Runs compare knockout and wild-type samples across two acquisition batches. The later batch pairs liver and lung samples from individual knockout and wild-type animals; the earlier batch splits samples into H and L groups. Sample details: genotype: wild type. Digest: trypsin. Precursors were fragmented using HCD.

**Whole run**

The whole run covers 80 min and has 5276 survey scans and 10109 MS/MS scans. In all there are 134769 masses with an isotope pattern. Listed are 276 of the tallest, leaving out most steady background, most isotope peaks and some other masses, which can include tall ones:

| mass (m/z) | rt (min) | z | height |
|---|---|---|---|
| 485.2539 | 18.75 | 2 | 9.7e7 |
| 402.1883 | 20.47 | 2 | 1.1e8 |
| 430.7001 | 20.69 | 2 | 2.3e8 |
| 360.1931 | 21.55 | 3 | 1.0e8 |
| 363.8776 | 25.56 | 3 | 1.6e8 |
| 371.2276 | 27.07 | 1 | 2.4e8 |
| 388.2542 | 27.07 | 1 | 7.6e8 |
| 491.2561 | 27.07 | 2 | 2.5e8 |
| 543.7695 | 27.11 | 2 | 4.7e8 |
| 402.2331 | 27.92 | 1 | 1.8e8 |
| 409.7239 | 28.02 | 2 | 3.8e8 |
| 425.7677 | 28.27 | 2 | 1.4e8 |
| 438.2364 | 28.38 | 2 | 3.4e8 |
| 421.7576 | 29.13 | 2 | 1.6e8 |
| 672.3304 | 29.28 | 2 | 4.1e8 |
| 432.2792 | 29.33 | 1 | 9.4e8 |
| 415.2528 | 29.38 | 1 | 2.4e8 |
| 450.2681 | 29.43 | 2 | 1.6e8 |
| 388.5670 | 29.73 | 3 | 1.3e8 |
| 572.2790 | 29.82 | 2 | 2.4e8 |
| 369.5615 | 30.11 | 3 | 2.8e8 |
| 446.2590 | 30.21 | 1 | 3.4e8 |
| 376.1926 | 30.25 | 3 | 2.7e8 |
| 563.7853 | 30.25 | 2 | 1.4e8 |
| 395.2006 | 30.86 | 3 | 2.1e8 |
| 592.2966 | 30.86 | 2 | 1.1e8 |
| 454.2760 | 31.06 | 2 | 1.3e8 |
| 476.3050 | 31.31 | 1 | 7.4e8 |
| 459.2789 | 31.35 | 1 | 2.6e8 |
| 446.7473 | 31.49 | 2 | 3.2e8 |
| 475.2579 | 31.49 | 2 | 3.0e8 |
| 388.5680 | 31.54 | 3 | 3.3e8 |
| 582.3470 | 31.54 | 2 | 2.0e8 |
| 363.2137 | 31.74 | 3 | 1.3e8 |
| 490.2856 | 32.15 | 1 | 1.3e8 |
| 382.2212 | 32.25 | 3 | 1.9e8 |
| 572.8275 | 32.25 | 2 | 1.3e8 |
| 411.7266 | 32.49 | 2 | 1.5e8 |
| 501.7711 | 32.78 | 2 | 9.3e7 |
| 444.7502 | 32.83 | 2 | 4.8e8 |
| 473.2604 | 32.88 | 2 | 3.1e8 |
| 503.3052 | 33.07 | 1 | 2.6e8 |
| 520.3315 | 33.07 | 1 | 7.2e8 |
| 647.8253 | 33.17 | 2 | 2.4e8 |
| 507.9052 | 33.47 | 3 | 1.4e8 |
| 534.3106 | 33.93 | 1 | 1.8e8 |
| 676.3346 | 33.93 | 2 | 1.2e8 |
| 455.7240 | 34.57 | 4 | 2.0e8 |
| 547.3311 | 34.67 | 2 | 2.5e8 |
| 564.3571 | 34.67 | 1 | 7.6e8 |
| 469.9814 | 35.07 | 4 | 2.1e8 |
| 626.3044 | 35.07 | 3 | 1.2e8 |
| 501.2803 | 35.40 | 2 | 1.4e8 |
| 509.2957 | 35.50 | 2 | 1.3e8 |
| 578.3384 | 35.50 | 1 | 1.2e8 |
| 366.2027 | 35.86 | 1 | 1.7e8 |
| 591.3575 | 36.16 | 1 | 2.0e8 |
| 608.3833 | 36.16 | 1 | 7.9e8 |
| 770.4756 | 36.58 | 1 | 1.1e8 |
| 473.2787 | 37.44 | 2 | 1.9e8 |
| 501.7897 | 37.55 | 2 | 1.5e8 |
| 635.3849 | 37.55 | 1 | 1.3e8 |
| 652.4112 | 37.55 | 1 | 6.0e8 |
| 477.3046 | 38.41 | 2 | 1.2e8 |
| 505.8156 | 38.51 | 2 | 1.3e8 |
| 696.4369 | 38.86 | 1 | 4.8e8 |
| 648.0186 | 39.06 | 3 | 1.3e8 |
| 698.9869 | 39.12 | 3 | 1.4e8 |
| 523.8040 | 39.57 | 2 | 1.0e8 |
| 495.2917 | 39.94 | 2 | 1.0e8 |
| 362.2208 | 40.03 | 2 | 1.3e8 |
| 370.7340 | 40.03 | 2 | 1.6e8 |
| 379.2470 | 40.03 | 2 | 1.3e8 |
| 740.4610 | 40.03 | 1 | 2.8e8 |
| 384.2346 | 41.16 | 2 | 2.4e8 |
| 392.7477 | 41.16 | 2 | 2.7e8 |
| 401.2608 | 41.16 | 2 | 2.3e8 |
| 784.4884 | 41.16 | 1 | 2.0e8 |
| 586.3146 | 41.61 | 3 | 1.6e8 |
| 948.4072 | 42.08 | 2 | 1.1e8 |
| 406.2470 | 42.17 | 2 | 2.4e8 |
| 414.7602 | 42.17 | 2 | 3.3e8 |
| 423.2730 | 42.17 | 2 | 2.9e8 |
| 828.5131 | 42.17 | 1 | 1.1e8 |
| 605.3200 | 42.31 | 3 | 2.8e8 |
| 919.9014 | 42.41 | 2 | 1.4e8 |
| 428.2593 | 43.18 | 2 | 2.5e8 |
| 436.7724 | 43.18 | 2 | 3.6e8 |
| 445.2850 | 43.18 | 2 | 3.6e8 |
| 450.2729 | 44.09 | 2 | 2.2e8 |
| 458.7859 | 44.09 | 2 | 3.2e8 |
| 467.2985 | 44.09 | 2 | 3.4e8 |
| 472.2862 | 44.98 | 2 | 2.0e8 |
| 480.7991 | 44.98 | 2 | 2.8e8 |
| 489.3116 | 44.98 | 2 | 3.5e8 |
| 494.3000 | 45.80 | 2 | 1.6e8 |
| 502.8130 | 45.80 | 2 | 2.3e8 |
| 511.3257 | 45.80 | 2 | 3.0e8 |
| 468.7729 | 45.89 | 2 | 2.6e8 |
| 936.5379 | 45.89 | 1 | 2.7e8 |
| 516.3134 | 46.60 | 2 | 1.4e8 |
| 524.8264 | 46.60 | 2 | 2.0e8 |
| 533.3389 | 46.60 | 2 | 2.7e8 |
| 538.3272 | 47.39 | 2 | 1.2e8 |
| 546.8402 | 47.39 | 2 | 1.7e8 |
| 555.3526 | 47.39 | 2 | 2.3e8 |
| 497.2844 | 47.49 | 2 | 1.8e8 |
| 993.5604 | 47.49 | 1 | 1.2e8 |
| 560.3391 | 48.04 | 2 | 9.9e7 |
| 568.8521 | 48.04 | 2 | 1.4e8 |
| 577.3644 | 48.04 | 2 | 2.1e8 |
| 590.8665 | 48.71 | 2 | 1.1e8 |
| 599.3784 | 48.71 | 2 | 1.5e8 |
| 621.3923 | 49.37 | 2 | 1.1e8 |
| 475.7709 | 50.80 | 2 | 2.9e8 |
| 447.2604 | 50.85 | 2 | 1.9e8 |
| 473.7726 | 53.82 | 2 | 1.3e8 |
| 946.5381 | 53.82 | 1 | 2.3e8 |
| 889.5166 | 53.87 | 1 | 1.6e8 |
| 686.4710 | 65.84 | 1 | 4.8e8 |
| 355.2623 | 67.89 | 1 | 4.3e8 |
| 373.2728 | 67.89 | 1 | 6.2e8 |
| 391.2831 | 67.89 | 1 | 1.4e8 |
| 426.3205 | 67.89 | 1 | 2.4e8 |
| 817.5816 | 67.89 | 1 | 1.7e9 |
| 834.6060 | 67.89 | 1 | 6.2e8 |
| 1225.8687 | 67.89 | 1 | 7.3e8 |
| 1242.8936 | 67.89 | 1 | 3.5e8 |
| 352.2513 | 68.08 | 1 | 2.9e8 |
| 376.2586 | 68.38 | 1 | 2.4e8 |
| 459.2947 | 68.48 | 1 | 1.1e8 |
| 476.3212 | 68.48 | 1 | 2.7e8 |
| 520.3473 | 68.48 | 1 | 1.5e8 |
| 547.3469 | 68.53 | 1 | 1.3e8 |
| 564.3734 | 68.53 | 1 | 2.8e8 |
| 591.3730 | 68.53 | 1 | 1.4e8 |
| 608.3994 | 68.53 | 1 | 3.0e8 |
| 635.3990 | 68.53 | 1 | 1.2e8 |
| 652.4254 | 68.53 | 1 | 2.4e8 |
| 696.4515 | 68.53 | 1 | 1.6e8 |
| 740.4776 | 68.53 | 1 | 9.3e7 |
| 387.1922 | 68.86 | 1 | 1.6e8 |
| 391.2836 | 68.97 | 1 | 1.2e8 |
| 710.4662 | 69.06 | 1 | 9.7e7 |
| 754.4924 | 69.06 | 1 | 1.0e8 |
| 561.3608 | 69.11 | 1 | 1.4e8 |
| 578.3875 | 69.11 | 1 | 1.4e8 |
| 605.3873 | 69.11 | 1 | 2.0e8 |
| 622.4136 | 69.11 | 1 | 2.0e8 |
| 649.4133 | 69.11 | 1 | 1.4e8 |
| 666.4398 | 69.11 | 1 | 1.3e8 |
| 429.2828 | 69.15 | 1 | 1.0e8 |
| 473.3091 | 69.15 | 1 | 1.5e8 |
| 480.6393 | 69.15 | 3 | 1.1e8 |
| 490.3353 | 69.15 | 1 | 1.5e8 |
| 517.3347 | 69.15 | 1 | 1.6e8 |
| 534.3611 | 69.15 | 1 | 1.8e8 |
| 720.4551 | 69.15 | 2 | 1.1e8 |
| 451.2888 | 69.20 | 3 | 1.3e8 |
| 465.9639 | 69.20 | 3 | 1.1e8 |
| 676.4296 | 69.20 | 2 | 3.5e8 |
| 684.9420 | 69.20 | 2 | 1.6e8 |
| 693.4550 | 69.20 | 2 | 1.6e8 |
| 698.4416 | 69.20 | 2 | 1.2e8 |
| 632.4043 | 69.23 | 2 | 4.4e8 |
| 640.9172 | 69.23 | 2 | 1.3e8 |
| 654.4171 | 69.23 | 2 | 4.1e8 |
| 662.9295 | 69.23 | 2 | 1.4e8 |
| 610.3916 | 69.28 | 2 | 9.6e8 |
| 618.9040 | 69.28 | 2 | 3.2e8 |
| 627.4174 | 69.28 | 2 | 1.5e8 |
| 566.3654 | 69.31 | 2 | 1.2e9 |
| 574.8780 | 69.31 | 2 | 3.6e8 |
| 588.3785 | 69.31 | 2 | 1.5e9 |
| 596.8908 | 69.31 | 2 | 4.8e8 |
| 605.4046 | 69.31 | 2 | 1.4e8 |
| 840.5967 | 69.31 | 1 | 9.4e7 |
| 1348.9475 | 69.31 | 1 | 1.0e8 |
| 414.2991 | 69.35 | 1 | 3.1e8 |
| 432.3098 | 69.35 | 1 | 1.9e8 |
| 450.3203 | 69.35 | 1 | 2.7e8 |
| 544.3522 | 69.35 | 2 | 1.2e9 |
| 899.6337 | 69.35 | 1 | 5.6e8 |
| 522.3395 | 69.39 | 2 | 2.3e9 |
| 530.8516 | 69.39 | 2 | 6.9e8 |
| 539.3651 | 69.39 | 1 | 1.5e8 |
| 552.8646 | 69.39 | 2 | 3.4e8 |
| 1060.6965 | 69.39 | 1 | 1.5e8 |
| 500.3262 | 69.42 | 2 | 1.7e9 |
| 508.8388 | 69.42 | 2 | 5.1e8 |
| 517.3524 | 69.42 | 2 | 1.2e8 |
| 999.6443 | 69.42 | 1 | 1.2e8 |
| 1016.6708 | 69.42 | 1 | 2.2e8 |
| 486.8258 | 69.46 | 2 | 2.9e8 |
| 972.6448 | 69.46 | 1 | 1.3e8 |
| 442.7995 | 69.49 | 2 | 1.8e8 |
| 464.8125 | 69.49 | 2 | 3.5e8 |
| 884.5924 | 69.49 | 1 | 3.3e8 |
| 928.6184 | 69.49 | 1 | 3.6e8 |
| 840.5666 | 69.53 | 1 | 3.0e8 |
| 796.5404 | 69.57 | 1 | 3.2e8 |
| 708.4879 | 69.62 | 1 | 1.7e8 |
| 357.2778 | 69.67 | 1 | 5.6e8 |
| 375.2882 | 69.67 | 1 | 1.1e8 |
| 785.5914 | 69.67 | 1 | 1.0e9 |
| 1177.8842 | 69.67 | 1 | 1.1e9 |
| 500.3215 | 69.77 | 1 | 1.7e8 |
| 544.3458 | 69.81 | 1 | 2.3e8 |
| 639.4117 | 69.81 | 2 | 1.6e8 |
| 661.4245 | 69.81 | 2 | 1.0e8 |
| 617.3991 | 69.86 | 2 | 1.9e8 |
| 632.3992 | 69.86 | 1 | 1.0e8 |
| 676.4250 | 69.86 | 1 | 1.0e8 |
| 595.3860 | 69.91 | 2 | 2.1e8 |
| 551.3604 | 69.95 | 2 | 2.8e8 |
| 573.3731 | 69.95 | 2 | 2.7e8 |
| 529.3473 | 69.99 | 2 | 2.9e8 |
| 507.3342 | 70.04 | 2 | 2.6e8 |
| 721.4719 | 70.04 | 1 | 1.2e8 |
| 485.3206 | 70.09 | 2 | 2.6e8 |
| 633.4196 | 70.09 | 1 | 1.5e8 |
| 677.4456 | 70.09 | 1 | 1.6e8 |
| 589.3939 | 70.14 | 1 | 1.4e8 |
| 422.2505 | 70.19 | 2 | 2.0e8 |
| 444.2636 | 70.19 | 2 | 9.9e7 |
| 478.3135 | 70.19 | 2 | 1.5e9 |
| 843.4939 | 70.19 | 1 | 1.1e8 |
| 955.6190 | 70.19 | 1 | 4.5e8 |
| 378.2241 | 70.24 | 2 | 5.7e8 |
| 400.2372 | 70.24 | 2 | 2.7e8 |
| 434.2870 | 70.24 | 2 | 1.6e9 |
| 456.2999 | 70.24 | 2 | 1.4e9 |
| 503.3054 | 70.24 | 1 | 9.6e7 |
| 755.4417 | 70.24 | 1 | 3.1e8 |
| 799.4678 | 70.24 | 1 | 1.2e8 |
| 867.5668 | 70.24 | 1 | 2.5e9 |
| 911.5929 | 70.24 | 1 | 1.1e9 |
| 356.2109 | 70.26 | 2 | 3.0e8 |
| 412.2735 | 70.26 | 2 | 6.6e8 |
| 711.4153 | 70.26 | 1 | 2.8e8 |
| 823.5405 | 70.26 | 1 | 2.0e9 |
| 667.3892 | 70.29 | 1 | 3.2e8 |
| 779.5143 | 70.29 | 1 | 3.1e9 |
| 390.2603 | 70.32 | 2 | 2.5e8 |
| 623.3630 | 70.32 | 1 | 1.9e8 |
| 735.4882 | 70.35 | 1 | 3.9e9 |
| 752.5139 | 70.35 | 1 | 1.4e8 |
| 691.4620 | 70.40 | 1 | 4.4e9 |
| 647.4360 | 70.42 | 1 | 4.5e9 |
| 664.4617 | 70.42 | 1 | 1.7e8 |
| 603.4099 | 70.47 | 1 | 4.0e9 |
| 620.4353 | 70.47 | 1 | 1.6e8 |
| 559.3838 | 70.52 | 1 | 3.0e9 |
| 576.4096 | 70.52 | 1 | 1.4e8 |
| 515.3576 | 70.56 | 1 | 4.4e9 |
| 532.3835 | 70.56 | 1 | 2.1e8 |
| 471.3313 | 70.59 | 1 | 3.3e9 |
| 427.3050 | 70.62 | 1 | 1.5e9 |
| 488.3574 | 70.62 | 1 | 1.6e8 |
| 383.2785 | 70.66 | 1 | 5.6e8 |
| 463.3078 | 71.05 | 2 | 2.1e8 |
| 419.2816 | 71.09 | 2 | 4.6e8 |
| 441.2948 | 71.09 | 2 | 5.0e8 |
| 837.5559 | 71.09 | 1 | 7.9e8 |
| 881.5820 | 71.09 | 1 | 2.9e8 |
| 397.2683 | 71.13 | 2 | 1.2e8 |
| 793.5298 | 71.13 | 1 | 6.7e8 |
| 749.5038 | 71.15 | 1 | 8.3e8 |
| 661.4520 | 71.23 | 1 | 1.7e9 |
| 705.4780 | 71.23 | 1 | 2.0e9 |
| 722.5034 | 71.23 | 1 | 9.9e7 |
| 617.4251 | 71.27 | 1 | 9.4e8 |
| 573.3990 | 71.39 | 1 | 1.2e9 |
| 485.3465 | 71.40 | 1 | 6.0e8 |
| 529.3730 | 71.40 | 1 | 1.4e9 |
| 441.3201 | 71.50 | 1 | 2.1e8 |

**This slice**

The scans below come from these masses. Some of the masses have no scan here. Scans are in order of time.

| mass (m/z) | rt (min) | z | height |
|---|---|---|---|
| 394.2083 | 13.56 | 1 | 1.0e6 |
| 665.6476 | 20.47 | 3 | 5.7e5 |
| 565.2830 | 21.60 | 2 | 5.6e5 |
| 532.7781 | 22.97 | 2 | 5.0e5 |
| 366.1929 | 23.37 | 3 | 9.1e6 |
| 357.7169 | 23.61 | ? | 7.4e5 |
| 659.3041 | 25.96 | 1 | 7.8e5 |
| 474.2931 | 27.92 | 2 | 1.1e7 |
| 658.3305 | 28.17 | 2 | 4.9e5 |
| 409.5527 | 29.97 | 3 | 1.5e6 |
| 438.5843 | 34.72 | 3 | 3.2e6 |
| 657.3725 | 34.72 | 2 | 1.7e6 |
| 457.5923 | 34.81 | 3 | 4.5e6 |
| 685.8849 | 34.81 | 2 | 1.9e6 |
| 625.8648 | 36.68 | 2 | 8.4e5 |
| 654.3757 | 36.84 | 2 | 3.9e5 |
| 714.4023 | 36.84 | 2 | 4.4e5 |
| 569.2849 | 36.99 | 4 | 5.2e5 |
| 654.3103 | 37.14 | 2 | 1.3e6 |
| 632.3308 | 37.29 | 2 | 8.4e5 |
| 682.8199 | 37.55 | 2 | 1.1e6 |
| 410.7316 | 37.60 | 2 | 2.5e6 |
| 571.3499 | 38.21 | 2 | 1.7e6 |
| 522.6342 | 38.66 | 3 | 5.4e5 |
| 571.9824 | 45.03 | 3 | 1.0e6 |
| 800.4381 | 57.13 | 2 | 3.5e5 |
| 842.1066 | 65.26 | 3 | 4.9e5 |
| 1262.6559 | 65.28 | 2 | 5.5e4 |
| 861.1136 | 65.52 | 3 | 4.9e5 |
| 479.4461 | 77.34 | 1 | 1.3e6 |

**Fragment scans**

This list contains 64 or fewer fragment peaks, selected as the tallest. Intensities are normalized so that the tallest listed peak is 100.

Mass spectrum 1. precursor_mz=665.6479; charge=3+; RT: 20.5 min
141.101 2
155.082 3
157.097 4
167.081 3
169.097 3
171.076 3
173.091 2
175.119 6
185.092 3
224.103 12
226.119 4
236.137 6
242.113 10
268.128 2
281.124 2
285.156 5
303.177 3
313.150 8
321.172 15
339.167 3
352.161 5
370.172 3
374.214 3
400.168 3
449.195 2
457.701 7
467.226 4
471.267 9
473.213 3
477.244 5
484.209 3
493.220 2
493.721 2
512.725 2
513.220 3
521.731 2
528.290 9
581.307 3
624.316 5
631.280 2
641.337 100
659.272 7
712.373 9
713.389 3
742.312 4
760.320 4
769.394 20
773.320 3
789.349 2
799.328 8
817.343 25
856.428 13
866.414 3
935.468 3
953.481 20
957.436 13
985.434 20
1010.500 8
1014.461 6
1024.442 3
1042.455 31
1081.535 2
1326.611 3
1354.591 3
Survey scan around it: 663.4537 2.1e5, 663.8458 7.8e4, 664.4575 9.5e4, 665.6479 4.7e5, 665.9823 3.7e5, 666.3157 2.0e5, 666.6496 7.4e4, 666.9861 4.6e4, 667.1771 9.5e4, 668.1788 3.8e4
Candidate: [Carbamidomethyl]-SGDRGETGPAGPSGAPGPAGSR, 70%
Matched peaks: [(175.119, "y1"), (641.337, "y7"), (321.172, "y7^2+"), (712.373, "y8"), (769.394, "y9"), (856.428, "y10"), (953.481, "y11"), (477.244, "y11^2+"), (1010.500, "y12"), (1081.535, "y13"), (473.213, "b4"), (659.272, "b6"), (760.320, "b7"), (817.343, "b8"), (457.701, "b9^2+"), (985.434, "b10"), (493.220, "b10^2+"), (1042.455, "b11"), (521.731, "b11^2+"), (1354.591, "b15"), (624.316, "y7-NH3"), (935.468, "y11-H2O"), (742.312, "b7-H2O"), (799.328, "b8-H2O"), (400.168, "b8-H2O^2+"), (1024.442, "b11-H2O"), (512.725, "b11-H2O^2+"), (513.220, "b11-NH3^2+"), (631.280, "a6"), (789.349, "a8"), (957.436, "a10"), (1014.461, "a11"), (1326.611, "a15"), (141.101, "PA-CO internal"), (155.082, "GP internal"), (157.097, "PS-CO internal"), (167.081, "PS-H2O internal"), (169.097, "PA internal"), (185.092, "PS internal"), (224.103, "GPS-H2O internal"), (226.119, "GPA internal"), (242.113, "GPS internal"), (313.150, "AGPS internal"), (467.226, "PAGPSG internal"), (493.721, "b10^2+ isotope")]

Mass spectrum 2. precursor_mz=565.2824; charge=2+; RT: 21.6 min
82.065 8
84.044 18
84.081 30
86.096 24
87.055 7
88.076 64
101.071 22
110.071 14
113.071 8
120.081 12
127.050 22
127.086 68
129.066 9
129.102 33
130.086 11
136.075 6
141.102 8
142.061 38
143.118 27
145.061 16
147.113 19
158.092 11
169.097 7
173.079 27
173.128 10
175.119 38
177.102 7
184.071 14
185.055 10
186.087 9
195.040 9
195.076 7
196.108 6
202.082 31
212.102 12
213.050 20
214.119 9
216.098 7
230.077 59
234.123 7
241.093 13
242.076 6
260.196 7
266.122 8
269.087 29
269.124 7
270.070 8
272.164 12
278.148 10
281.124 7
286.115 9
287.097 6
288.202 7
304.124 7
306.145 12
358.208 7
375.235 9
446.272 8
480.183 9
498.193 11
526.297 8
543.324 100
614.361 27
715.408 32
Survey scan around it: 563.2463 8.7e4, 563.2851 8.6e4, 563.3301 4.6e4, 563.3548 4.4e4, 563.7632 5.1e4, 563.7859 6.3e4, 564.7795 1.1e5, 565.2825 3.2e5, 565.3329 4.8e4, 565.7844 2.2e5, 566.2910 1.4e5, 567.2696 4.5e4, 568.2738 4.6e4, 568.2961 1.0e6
Candidate: [Carbamidomethyl]-DGGQTAPASIR, 65%
Matched peaks: [(175.119, "y1"), (288.202, "y2"), (375.235, "y3"), (446.272, "y4"), (543.324, "y5"), (272.164, "y5^2+"), (614.361, "y6"), (715.408, "y7"), (358.208, "y7^2+"), (230.077, "b2"), (287.097, "b3"), (158.092, "y1-NH3"), (526.297, "y5-NH3"), (269.087, "b3-H2O"), (498.193, "b5-H2O"), (145.061, "a1"), (202.082, "a2"), (84.044, "imm. Q-NH3"), (86.096, "imm. L/I"), (101.071, "imm. Q")]

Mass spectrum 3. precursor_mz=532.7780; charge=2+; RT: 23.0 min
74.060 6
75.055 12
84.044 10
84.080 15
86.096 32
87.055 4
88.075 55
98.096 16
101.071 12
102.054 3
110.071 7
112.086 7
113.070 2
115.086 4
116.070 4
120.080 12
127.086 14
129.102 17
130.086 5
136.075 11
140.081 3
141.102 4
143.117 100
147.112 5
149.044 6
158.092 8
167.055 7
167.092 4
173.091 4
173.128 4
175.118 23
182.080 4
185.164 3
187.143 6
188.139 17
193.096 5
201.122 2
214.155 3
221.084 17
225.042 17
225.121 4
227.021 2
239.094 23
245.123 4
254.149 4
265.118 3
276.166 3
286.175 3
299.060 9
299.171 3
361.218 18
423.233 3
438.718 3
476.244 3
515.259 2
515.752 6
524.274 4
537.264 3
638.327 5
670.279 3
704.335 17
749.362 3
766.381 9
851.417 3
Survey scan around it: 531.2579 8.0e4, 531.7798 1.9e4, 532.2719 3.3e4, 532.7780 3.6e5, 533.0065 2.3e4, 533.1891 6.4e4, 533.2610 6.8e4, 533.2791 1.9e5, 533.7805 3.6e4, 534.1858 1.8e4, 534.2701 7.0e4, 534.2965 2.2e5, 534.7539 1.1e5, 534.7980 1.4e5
Candidate: [Carbamidomethyl]-RFVEDVSR, 35%
Matched peaks: [(175.118, "y1"), (361.218, "y3"), (476.244, "y4"), (851.417, "y7"), (704.335, "b5"), (158.092, "y1-NH3"), (245.123, "y2-NH3"), (84.044, "imm. E-H2O"), (102.054, "imm. E"), (112.086, "imm. R-NH3"), (120.080, "imm. F")]

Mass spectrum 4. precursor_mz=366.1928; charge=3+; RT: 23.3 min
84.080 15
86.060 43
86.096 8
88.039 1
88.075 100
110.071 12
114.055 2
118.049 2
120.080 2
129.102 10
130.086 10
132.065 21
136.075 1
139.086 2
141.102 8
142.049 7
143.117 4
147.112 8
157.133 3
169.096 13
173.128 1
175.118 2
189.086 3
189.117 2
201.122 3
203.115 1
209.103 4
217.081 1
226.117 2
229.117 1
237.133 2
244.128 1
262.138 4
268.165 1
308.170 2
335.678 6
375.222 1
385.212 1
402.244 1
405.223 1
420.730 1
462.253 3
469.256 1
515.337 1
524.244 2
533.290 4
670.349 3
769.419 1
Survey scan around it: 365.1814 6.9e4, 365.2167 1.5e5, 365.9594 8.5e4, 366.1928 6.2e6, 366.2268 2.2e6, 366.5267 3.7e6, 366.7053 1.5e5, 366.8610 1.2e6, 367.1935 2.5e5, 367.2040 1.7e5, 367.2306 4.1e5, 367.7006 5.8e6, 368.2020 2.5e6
Candidate: IGFTGSTEVGK at M+1, 35%
Matched peaks: [(147.112, "y1"), (533.290, "y5"), (129.102, "y1-H2O"), (130.086, "y1-NH3"), (143.117, "a2"), (84.080, "imm. K-NH3"), (86.096, "imm. L/I"), (120.080, "imm. F")]

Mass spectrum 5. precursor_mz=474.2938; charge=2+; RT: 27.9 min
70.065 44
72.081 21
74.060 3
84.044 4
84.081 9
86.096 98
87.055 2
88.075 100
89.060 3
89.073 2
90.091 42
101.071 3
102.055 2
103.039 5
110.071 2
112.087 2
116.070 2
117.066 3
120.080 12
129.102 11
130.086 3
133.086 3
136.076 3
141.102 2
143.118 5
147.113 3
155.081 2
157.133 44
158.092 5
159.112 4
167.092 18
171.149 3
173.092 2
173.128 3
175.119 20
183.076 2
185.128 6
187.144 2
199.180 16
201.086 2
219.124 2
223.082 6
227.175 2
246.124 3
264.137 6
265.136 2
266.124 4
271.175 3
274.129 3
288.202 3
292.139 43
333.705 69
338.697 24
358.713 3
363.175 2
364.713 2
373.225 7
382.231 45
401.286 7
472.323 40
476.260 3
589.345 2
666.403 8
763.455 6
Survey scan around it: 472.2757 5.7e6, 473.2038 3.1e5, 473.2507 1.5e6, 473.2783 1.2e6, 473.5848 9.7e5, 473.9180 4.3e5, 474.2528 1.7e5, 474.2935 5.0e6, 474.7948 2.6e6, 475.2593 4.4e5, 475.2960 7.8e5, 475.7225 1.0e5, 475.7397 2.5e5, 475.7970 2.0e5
Candidate: unidentified

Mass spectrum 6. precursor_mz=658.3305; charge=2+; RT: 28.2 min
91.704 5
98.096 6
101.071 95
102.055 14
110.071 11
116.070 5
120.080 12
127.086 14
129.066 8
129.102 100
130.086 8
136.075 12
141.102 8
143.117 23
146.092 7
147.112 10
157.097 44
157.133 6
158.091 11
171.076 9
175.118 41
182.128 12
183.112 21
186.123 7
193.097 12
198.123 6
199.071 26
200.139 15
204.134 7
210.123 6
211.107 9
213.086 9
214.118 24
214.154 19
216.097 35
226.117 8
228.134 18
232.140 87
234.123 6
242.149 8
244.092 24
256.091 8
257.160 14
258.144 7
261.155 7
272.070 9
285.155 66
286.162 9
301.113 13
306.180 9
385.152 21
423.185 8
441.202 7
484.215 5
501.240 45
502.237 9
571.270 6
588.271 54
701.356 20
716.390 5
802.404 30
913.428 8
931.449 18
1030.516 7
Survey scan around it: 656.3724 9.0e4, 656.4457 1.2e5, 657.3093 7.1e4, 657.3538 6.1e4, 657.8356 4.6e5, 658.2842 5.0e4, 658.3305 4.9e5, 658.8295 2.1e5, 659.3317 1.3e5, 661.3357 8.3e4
Candidate: [Carbamidomethyl]-GEGAEVDVNLQK, 35%
Matched peaks: [(147.112, "y1"), (716.390, "y6"), (244.092, "b2"), (301.113, "b3"), (129.102, "y1-H2O"), (130.086, "y1-NH3"), (257.160, "y2-H2O"), (258.144, "y2-NH3"), (216.097, "a2"), (101.071, "imm. Q"), (102.055, "imm. E")]

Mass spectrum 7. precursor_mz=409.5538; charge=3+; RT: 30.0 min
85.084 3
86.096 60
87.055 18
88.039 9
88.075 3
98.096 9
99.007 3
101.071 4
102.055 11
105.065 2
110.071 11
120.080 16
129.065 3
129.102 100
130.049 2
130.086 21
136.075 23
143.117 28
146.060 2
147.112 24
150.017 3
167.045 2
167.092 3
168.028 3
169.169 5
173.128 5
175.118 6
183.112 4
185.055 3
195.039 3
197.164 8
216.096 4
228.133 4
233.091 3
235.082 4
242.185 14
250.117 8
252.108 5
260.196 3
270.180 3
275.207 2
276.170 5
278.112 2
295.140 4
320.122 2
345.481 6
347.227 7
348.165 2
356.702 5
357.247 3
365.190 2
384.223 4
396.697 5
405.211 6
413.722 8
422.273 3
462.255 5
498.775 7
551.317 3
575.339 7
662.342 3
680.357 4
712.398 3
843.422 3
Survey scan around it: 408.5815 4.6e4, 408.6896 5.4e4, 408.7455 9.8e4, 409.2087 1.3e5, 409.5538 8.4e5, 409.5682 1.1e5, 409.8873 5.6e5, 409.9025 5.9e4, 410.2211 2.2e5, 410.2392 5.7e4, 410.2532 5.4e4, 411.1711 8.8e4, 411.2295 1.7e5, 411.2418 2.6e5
Candidate: [Carbamidomethyl]-VINYEEFKK, 75%
Matched peaks: [(147.112, "y1"), (275.207, "y2"), (422.273, "y3"), (551.317, "y4"), (680.357, "y5"), (843.422, "y6"), (270.180, "b2"), (384.223, "b3"), (130.086, "y1-NH3"), (662.342, "y5-H2O"), (129.102, "a1"), (242.185, "a2"), (228.133, "IN internal"), (250.117, "NY-CO internal"), (276.170, "FK internal"), (278.112, "NY internal"), (405.211, "EFK internal"), (86.096, "imm. L/I"), (87.055, "imm. N"), (102.055, "imm. E"), (120.080, "imm. F"), (136.075, "imm. Y")]

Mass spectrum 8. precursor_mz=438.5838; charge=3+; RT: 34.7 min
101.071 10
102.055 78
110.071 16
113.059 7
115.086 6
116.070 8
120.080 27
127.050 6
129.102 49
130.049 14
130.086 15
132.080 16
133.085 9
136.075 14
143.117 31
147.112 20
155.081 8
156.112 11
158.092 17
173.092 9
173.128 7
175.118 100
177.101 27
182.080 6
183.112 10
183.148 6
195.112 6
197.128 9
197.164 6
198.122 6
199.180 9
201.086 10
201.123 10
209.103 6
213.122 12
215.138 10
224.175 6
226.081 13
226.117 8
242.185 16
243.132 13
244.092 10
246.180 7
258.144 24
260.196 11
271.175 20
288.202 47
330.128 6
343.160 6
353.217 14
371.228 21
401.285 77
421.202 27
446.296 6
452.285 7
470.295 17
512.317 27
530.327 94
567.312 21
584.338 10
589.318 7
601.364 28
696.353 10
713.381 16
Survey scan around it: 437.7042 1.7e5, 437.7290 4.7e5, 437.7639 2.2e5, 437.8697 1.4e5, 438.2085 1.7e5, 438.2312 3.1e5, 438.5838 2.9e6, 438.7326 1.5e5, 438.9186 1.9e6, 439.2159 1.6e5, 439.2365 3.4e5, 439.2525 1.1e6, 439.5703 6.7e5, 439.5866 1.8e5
Candidate: KLEVNEAELLR, 99%
Matched peaks: [(175.118, "y1"), (288.202, "y2"), (401.285, "y3"), (530.327, "y4"), (601.364, "y5"), (242.185, "b2"), (371.228, "b3"), (470.295, "b4"), (584.338, "b5"), (713.381, "b6"), (158.092, "y1-NH3"), (271.175, "y2-NH3"), (512.317, "y4-H2O"), (224.175, "b2-H2O"), (353.217, "b3-H2O"), (452.285, "b4-H2O"), (567.312, "b5-NH3"), (696.353, "b6-NH3"), (173.092, "EA-CO internal"), (201.086, "EA internal"), (215.138, "LE-CO internal"), (226.081, "NE-H2O internal"), (243.132, "LE internal"), (244.092, "NE internal"), (330.128, "EAE internal"), (343.160, "EVN internal"), (102.055, "imm. E")]

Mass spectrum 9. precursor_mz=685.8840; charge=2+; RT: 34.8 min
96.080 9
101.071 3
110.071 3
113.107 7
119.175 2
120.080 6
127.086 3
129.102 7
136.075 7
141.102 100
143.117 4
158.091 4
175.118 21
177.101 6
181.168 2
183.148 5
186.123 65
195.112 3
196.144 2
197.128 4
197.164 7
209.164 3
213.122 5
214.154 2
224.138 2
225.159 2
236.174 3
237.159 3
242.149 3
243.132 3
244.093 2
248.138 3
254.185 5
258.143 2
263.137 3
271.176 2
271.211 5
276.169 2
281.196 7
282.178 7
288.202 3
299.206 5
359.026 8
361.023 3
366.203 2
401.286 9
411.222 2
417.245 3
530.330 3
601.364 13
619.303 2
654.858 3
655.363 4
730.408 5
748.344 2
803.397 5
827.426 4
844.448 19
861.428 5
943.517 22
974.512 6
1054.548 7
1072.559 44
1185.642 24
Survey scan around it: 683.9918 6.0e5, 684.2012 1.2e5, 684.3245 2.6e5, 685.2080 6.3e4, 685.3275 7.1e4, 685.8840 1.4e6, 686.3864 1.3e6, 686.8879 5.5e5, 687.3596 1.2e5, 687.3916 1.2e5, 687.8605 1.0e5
Relative to scan 8, this peptide measures about 57.02 Da heavier. Recurring here: that scan's y1, y2, y3, y4 and y5. Shifted by that mass: scan 8's b2 to 299.206.
Candidate: [Carbamidomethyl]-KLEVNEAELLR, 90%
Matched peaks: [(175.118, "y1"), (288.202, "y2"), (401.286, "y3"), (530.330, "y4"), (601.364, "y5"), (730.408, "y6"), (844.448, "y7"), (943.517, "y8"), (1072.559, "y9"), (1185.642, "y10"), (186.123, "b1"), (299.206, "b2"), (158.091, "y1-NH3"), (271.176, "y2-NH3"), (827.426, "y7-NH3"), (1054.548, "y9-H2O"), (281.196, "b2-H2O"), (282.178, "b2-NH3"), (411.222, "b3-NH3"), (271.211, "a2"), (243.132, "LE internal"), (244.093, "NE internal")]

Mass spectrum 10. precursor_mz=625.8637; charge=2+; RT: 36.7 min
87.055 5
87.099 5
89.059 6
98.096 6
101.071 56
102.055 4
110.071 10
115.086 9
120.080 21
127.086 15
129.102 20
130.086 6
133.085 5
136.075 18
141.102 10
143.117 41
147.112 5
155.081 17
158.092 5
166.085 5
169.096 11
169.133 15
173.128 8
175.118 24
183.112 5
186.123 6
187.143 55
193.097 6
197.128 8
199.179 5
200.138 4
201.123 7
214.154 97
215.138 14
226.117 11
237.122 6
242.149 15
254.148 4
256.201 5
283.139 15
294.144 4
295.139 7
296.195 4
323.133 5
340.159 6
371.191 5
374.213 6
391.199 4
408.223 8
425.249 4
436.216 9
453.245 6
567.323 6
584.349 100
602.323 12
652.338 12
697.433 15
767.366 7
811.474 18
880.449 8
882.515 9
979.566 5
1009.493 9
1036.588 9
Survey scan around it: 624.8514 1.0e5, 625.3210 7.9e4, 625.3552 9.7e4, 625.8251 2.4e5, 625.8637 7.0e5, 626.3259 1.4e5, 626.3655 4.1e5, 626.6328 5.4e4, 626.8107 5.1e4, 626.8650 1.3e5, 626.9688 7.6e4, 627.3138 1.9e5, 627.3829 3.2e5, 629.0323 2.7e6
Candidate: TLGPANLPLAQR, 99%
Matched peaks: [(175.118, "y1"), (374.213, "y3"), (584.349, "y5"), (697.433, "y6"), (811.474, "y7"), (882.515, "y8"), (979.566, "y9"), (1036.588, "y10"), (215.138, "b2"), (158.092, "y1-NH3"), (567.323, "y5-NH3"), (197.128, "b2-H2O"), (254.148, "b3-H2O"), (187.143, "a2"), (226.117, "GPA internal"), (283.139, "PAN internal"), (340.159, "GPAN internal"), (87.055, "imm. N"), (101.071, "imm. Q")]

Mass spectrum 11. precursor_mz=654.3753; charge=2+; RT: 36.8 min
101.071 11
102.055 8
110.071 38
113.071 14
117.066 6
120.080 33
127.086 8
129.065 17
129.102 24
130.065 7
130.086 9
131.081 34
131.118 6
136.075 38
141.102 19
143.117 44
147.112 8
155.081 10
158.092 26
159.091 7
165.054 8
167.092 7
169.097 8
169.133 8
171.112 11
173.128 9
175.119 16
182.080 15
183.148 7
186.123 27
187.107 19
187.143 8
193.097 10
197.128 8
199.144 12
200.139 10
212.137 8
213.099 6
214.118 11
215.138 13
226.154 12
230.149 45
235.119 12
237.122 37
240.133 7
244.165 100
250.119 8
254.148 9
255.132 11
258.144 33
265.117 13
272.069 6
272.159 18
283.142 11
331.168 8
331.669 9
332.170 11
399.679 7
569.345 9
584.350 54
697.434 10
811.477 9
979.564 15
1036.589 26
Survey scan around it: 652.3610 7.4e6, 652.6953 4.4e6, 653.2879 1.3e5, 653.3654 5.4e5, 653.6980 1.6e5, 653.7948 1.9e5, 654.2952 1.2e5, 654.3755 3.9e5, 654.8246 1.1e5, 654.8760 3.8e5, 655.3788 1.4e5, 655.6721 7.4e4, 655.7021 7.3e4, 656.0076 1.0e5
Candidate: [Carbamidomethyl]-TLGPANLPLAQR, 30%
Matched peaks: [(175.119, "y1"), (584.350, "y5"), (697.434, "y6"), (811.477, "y7"), (979.564, "y9"), (1036.589, "y10"), (272.159, "b2"), (158.092, "y1-NH3"), (254.148, "b2-H2O"), (131.081, "a1"), (244.165, "a2"), (283.142, "PAN internal"), (101.071, "imm. Q")]

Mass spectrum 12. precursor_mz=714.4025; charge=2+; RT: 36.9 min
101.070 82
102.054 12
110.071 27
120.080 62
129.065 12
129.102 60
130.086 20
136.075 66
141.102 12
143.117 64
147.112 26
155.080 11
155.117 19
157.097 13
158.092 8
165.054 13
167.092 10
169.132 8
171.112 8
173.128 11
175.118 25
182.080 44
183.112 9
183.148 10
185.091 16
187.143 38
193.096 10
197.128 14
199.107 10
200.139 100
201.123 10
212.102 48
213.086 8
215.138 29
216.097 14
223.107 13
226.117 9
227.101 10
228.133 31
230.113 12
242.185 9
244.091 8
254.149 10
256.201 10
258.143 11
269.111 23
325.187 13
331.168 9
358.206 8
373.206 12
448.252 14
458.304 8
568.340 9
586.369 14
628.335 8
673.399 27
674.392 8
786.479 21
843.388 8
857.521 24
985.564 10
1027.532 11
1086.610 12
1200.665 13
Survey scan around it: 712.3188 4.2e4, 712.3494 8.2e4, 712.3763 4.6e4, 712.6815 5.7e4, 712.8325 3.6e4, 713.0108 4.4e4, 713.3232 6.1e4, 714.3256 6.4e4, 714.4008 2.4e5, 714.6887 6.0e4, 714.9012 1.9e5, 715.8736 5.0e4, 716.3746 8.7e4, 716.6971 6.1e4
Candidate: [Carbamidomethyl]-AVNTQALSGAGILR, 85%
Matched peaks: [(175.118, "y1"), (458.304, "y4"), (586.369, "y6"), (673.399, "y7"), (786.479, "y8"), (857.521, "y9"), (985.564, "y10"), (1086.610, "y11"), (1200.665, "y12"), (129.065, "b1"), (228.133, "b2"), (1027.532, "b11"), (158.092, "y1-NH3"), (101.070, "a1"), (200.139, "a2"), (216.097, "SGA internal"), (258.143, "LSG internal")]

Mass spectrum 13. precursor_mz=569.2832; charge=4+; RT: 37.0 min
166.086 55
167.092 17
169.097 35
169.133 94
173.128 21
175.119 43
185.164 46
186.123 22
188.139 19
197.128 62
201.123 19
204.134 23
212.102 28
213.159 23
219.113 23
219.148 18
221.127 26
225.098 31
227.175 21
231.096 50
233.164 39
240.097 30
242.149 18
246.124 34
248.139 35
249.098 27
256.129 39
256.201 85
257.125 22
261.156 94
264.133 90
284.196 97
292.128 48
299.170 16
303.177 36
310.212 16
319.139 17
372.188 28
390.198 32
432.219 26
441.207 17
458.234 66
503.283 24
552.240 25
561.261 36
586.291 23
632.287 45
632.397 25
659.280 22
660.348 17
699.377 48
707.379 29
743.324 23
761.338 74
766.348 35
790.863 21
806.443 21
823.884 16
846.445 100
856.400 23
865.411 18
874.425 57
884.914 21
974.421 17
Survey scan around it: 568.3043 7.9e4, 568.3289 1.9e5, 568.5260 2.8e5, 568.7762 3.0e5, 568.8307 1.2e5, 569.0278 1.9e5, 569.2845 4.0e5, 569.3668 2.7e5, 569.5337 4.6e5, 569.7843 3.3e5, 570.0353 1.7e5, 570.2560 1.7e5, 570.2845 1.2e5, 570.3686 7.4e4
Candidate: [Carbamidomethyl]-LQQHIQELESHLEAEEGAR, 35%
Matched peaks: [(175.119, "y1"), (303.177, "y3"), (432.219, "y4"), (561.261, "y5"), (761.338, "y7"), (874.425, "y8"), (299.170, "b2"), (743.324, "y7-H2O"), (790.863, "y14-NH3^2+"), (660.348, "b5-NH3")]

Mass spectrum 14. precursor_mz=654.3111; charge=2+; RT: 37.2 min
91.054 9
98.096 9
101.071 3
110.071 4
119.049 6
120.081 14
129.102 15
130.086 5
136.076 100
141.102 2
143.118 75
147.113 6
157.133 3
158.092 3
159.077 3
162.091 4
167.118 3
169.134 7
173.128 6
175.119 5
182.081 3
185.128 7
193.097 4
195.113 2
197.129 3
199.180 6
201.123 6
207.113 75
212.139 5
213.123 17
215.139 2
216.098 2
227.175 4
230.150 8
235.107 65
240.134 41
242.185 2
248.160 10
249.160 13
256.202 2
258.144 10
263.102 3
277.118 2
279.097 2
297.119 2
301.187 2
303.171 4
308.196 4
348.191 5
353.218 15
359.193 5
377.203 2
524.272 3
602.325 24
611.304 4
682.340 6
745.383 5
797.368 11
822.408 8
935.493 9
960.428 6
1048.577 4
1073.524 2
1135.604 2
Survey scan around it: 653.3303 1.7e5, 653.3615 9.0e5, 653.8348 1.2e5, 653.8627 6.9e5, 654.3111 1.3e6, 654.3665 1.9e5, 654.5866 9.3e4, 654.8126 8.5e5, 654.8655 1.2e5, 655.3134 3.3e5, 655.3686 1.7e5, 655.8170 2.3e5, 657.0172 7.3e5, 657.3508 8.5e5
Candidate: YALYDASFETK, 99%
Matched peaks: [(147.113, "y1"), (248.160, "y2"), (377.203, "y3"), (524.272, "y4"), (611.304, "y5"), (682.340, "y6"), (797.368, "y7"), (960.428, "y8"), (1073.524, "y9"), (235.107, "b2"), (348.191, "b3"), (129.102, "y1-H2O"), (130.086, "y1-NH3"), (230.150, "y2-H2O"), (359.193, "y3-H2O"), (207.113, "a2"), (157.133, "AL-CO internal"), (159.077, "AS internal"), (185.128, "AL internal"), (277.118, "FE internal"), (279.097, "YD internal"), (120.081, "imm. F"), (136.076, "imm. Y")]

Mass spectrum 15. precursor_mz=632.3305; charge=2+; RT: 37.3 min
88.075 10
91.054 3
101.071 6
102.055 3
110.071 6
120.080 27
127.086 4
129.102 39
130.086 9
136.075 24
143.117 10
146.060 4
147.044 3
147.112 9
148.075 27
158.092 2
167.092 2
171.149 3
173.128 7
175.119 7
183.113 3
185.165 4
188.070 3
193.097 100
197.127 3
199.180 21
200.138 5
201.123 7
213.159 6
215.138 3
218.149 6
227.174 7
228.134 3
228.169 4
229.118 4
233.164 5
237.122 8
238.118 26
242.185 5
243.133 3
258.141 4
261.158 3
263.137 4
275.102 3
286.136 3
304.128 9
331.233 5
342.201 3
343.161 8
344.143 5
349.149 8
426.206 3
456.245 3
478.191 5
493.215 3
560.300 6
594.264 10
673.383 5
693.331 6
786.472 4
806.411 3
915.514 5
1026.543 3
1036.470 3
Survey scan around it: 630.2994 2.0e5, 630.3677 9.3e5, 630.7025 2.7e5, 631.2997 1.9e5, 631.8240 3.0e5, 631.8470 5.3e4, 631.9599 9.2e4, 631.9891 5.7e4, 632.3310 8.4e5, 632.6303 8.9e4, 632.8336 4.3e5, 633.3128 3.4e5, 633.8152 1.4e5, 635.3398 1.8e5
Candidate: [Carbamidomethyl]-YQELINDIAK, 75%
Matched peaks: [(147.112, "y1"), (218.149, "y2"), (331.233, "y3"), (560.300, "y5"), (673.383, "y6"), (786.472, "y7"), (915.514, "y8"), (349.149, "b2"), (478.191, "b3"), (129.102, "y1-H2O"), (130.086, "y1-NH3"), (200.138, "y2-H2O"), (201.123, "y2-NH3"), (1026.543, "y9-NH3"), (193.097, "a1"), (343.161, "IND internal"), (456.245, "LIND internal"), (101.071, "imm. Q"), (102.055, "imm. E"), (136.075, "imm. Y")]

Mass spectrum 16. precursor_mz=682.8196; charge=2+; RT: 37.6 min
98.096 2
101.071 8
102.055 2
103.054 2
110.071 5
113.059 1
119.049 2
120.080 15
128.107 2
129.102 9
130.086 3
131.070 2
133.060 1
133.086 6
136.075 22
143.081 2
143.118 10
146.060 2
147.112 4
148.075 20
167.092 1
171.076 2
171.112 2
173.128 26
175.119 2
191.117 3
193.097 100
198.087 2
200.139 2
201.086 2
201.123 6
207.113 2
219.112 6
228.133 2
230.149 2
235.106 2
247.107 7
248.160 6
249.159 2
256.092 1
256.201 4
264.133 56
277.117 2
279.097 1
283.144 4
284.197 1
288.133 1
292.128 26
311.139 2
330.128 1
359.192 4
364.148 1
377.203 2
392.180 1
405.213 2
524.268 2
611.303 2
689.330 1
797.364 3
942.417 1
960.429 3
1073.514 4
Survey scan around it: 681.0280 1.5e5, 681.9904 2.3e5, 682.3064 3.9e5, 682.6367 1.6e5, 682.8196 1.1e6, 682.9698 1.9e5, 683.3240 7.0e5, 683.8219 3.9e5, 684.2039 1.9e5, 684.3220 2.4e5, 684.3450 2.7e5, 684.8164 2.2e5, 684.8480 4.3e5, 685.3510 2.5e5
Compared with scan 14, the neutral mass is about 57.02 Da heavier. Shared peaks include that scan's y1, y2, y3, y4, y5, y7, y8 and y9. Moved by the same mass: scan 14's b2 to 292.128, b3 to 405.213.
Candidate: [Carbamidomethyl]-YALYDASFETK, 70%
Matched peaks: [(147.112, "y1"), (248.160, "y2"), (377.203, "y3"), (524.268, "y4"), (611.303, "y5"), (797.364, "y7"), (960.429, "y8"), (1073.514, "y9"), (292.128, "b2"), (405.213, "b3"), (129.102, "y1-H2O"), (130.086, "y1-NH3"), (230.149, "y2-H2O"), (359.192, "y3-H2O"), (942.417, "y8-H2O"), (193.097, "a1"), (264.133, "a2"), (207.113, "SF-CO internal"), (235.106, "SF internal"), (277.117, "FE internal"), (279.097, "YD internal"), (364.148, "SFE internal"), (392.180, "LYD internal"), (102.055, "imm. E"), (120.080, "imm. F"), (136.075, "imm. Y")]

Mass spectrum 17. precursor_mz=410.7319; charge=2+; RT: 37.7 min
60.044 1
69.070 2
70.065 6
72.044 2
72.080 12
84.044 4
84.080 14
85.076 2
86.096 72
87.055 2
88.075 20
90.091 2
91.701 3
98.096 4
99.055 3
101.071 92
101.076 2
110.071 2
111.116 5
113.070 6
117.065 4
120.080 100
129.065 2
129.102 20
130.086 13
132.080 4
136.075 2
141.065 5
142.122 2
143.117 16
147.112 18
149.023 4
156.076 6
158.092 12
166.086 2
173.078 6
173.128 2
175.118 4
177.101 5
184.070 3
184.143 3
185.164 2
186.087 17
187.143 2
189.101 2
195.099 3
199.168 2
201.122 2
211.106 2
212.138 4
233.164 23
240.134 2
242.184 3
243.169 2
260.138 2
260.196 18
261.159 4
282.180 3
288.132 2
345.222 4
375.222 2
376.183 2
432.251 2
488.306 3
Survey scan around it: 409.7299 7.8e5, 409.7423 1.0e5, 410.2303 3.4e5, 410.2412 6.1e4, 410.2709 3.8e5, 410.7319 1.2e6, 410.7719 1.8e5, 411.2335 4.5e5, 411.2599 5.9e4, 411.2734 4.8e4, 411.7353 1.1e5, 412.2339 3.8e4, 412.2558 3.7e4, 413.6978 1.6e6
Candidate: [Carbamidomethyl]-AGFLDLK, 85%
Matched peaks: [(147.112, "y1"), (260.196, "y2"), (375.222, "y3"), (488.306, "y4"), (129.065, "b1"), (186.087, "b2"), (129.102, "y1-H2O"), (130.086, "y1-NH3"), (242.184, "y2-H2O"), (243.169, "y2-NH3"), (101.071, "a1"), (158.092, "a2"), (233.164, "FL-CO internal"), (261.159, "FL internal"), (376.183, "FLD internal"), (84.080, "imm. K-NH3"), (86.096, "imm. L/I"), (120.080, "imm. F")]

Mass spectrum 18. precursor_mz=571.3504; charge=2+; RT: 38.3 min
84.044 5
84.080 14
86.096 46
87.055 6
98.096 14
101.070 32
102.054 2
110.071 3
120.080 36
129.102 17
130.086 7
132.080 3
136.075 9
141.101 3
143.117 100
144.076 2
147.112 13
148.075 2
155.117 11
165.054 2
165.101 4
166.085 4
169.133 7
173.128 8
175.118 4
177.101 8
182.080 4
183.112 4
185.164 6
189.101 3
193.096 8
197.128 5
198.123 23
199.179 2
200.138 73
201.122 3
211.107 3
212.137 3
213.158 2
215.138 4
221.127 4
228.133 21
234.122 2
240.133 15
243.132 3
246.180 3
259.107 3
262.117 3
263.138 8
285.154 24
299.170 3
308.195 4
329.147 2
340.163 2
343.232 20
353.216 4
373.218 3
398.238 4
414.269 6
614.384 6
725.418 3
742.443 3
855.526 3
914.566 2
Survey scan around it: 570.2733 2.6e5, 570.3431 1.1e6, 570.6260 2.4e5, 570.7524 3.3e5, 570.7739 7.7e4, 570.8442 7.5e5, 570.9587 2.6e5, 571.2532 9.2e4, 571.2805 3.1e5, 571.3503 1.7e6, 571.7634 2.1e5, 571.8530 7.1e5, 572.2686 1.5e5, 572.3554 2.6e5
Candidate: no confident match

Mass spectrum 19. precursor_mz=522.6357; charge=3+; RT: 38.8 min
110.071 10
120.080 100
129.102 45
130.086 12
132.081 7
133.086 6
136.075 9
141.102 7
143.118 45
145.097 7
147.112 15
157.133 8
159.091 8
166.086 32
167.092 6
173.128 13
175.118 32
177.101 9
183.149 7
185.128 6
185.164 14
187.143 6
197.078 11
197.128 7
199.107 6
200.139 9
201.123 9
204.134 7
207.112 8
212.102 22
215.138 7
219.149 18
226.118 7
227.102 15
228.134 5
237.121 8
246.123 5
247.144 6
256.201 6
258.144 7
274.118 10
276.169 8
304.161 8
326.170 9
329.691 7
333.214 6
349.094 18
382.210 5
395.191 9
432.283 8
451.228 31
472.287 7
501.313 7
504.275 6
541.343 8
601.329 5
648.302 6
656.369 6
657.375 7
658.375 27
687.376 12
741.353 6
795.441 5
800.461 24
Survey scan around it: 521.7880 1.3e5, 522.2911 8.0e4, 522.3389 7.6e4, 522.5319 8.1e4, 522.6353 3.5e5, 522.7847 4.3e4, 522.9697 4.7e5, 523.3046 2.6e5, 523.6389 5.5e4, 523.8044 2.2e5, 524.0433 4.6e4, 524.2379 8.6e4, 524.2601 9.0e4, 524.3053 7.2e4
Candidate: [Carbamidomethyl]-LKGPDINLPEVSVK, 35%
Matched peaks: [(147.112, "y1"), (333.214, "y3"), (432.283, "y4"), (658.375, "y6"), (329.691, "y6^2+"), (795.441, "b7"), (129.102, "y1-H2O"), (130.086, "y1-NH3"), (141.102, "b2-H2O^2+"), (143.118, "a1")]

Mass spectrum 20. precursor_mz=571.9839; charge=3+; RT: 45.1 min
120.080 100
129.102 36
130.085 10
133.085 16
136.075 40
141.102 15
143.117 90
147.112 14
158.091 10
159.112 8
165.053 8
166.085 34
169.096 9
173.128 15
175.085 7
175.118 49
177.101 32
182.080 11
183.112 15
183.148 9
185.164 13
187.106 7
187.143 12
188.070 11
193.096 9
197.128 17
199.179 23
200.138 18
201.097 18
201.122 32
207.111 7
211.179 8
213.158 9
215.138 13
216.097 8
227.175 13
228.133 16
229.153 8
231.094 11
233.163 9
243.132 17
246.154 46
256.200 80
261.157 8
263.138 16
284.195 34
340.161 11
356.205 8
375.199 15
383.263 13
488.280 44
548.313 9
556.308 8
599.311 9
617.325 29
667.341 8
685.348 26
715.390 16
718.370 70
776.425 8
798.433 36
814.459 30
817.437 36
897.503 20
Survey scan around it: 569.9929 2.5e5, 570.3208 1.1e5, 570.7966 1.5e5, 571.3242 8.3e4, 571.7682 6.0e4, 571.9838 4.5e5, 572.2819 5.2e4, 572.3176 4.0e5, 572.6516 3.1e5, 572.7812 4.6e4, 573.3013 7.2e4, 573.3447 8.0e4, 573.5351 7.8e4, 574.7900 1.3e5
Candidate: [Carbamidomethyl]-KQELELVVTELEAR, 30% / KQE[Carbamidomethyl]LELVVTELEAR, 15%
The fragments leave the site open.
Matched peaks under the best match: [(175.118, "y1"), (246.154, "y2"), (375.199, "y3"), (488.280, "y4"), (617.325, "y5"), (718.370, "y6"), (817.437, "y7"), (556.308, "b4"), (685.348, "b5"), (798.433, "b6"), (897.503, "b7"), (158.091, "y1-NH3"), (599.311, "y5-H2O"), (667.341, "b5-H2O")]

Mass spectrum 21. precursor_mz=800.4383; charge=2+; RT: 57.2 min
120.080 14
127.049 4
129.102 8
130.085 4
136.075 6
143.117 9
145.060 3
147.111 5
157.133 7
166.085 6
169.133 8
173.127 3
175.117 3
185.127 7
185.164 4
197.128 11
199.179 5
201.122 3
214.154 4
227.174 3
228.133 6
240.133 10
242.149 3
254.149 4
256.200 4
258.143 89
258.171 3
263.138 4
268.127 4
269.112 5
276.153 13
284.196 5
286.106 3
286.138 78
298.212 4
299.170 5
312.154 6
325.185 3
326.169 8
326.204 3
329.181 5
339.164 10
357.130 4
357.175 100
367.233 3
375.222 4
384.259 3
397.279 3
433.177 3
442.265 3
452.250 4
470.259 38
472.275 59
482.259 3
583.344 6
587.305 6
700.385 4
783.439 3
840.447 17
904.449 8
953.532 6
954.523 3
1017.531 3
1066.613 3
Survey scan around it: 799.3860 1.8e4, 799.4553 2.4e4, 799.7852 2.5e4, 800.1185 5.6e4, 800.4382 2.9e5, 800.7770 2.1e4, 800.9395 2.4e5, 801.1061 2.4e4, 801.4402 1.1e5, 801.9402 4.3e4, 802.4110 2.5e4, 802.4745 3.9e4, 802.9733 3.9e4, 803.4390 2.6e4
Candidate: [Carbamidomethyl]-DLAILLGM[Oxidation]LDPVEK, 75%
Matched peaks: [(147.111, "y1"), (276.153, "y2"), (375.222, "y3"), (472.275, "y4"), (587.305, "y5"), (700.385, "y6"), (904.449, "y8"), (1017.531, "y9"), (286.138, "b2"), (357.175, "b3"), (470.259, "b4"), (583.344, "b5"), (129.102, "y1-H2O"), (130.085, "y1-NH3"), (840.447, "y8-CH4SO"), (953.532, "y9-CH4SO"), (1066.613, "y10-CH4SO"), (268.127, "b2-H2O"), (339.164, "b3-H2O"), (452.250, "b4-H2O"), (145.060, "a1"), (258.143, "a2"), (329.181, "a3"), (442.265, "a4"), (157.133, "LA-CO internal"), (169.133, "PV-CO internal"), (185.127, "LA internal"), (197.128, "PV internal"), (199.179, "IL-CO internal"), (227.174, "IL internal"), (284.196, "LLG internal"), (298.212, "LAI internal"), (312.154, "DPV internal"), (326.169, "LDP internal"), (397.279, "ILLG internal"), (433.177, "GM[Oxidation]LD internal")]

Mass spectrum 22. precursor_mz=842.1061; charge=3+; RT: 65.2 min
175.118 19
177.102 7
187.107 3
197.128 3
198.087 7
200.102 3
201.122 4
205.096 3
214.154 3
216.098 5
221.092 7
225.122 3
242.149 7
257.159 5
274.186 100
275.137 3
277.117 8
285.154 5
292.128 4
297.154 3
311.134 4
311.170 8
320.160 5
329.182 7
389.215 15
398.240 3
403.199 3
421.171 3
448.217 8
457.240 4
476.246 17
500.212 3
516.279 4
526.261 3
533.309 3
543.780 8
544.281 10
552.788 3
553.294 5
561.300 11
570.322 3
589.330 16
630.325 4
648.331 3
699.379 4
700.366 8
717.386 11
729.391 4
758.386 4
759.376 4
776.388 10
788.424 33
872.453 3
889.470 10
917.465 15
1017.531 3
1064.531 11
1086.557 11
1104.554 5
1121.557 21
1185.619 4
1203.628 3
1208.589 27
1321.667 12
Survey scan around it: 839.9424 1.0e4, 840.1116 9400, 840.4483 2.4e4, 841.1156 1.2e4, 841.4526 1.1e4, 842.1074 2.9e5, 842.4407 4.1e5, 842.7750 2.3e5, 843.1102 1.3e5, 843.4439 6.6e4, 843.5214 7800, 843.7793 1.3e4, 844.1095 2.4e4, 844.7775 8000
Candidate: YGVQLSQIQSVISGFEAQLSDVR, 99%
Matched peaks: [(175.118, "y1"), (274.186, "y2"), (389.215, "y3"), (476.246, "y4"), (589.330, "y5"), (717.386, "y6"), (788.424, "y7"), (917.465, "y8"), (1064.531, "y9"), (1121.557, "y10"), (1208.589, "y11"), (1321.667, "y12"), (221.092, "b2"), (320.160, "b3"), (448.217, "b4"), (561.300, "b5"), (648.331, "b6"), (776.388, "b7"), (889.470, "b8"), (1017.531, "b9"), (1104.554, "b10"), (1203.628, "b11"), (257.159, "y2-NH3"), (699.379, "y6-H2O"), (700.366, "y6-NH3"), (544.281, "b5-NH3"), (630.325, "b6-H2O"), (758.386, "b7-H2O"), (872.453, "b8-NH3"), (1086.557, "b10-H2O"), (1185.619, "b11-H2O"), (533.309, "a5"), (177.102, "GF-CO internal"), (187.107, "SV internal"), (198.087, "SQ-H2O internal"), (200.102, "AQ internal"), (201.122, "LS internal"), (205.096, "GF internal"), (214.154, "QL-CO internal"), (216.098, "SQ internal"), (242.149, "QL internal"), (277.117, "FE internal"), (285.154, "GVQ internal"), (292.128, "SGF internal"), (311.170, "QLS-H2O internal"), (329.182, "QLS internal"), (398.240, "GVQL internal"), (421.171, "SGFE internal"), (457.240, "QLSQ internal")]

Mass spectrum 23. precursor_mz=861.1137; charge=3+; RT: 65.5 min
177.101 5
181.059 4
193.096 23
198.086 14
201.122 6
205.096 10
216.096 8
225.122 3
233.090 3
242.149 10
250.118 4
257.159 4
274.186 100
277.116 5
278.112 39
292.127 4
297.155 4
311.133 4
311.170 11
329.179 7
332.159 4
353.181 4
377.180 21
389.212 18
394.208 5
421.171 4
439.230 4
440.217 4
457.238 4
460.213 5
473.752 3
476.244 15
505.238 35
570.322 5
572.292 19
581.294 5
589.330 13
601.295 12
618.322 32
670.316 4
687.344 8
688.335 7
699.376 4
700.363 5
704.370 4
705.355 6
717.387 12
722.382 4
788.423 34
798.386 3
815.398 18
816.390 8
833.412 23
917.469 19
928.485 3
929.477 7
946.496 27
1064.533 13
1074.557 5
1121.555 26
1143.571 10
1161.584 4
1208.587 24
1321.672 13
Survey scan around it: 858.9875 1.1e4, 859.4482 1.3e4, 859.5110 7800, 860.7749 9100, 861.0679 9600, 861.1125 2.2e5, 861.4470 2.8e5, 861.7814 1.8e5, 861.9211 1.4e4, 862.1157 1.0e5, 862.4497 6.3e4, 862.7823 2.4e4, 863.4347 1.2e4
Against scan 22, the neutral mass is about 57.02 Da heavier. Recurring here: that scan's y5, y6, y7, y8, y9, y10, y11 and y12. Moved by the same mass: scan 22's b2 to 278.112, b3 to 377.180, b4 to 505.238, b5 to 618.322, b6 to 705.355.
Candidate: [Carbamidomethyl]-YGVQLSQIQSVISGFEAQLSDVR, 75%
Matched peaks: [(274.186, "y2"), (389.212, "y3"), (476.244, "y4"), (589.330, "y5"), (717.387, "y6"), (788.423, "y7"), (917.469, "y8"), (1064.533, "y9"), (1121.555, "y10"), (1208.587, "y11"), (1321.672, "y12"), (278.112, "b2"), (377.180, "b3"), (505.238, "b4"), (618.322, "b5"), (705.355, "b6"), (833.412, "b7"), (946.496, "b8"), (1074.557, "b9"), (1161.584, "b10"), (257.159, "y2-NH3"), (699.376, "y6-H2O"), (700.363, "y6-NH3"), (601.295, "b5-NH3"), (687.344, "b6-H2O"), (815.398, "b7-H2O"), (816.390, "b7-NH3"), (928.485, "b8-H2O"), (929.477, "b8-NH3"), (1143.571, "b10-H2O"), (193.096, "a1"), (250.118, "a2"), (177.101, "GF-CO internal"), (198.086, "SQ-H2O internal"), (201.122, "LS internal"), (205.096, "GF internal"), (216.096, "SQ internal"), (242.149, "QL internal"), (277.116, "FE internal"), (292.127, "SGF internal"), (311.170, "QLS-H2O internal"), (329.179, "QLS internal"), (421.171, "SGFE internal"), (457.238, "QLSQ internal")]

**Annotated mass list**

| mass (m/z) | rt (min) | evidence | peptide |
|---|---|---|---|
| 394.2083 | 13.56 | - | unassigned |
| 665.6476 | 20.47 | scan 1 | [Carbamidomethyl]-SGDRGETGPAGPSGAPGPAGSR (uncertain) |
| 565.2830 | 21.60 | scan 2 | [Carbamidomethyl]-DGGQTAPASIR (uncertain) |
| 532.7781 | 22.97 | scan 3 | [Carbamidomethyl]-RFVEDVSR (only a guess) |
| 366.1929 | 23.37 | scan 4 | IGFTGSTEVGK at M+1 (only a guess) |
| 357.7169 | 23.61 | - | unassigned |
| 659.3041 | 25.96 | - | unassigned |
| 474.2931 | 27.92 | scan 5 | unassigned |
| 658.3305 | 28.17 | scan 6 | [Carbamidomethyl]-GEGAEVDVNLQK (only a guess) |
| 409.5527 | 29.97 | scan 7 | [Carbamidomethyl]-VINYEEFKK (uncertain) |
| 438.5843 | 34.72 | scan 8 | KLEVNEAELLR |
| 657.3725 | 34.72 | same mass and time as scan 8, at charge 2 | KLEVNEAELLR |
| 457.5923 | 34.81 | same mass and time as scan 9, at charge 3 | [Carbamidomethyl]-KLEVNEAELLR |
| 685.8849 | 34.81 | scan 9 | [Carbamidomethyl]-KLEVNEAELLR |
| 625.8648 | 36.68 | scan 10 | TLGPANLPLAQR |
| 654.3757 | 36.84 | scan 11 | [Carbamidomethyl]-TLGPANLPLAQR (only a guess) |
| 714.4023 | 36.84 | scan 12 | [Carbamidomethyl]-AVNTQALSGAGILR |
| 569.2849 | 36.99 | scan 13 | [Carbamidomethyl]-LQQHIQELESHLEAEEGAR (only a guess) |
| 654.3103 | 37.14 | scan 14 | YALYDASFETK |
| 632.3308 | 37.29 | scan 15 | [Carbamidomethyl]-YQELINDIAK (uncertain) |
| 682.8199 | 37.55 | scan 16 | [Carbamidomethyl]-YALYDASFETK (uncertain) |
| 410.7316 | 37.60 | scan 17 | [Carbamidomethyl]-AGFLDLK |
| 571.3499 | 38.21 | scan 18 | unassigned |
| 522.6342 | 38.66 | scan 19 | [Carbamidomethyl]-LKGPDINLPEVSVK (only a guess) |
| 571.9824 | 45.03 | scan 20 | [Carbamidomethyl]-KQELELVVTELEAR (only a guess) |
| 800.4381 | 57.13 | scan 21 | [Carbamidomethyl]-DLAILLGM[Oxidation]LDPVEK (uncertain) |
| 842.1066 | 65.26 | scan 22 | YGVQLSQIQSVISGFEAQLSDVR |
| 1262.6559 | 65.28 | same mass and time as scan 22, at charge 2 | YGVQLSQIQSVISGFEAQLSDVR |
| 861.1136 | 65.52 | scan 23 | [Carbamidomethyl]-YGVQLSQIQSVISGFEAQLSDVR (uncertain) |
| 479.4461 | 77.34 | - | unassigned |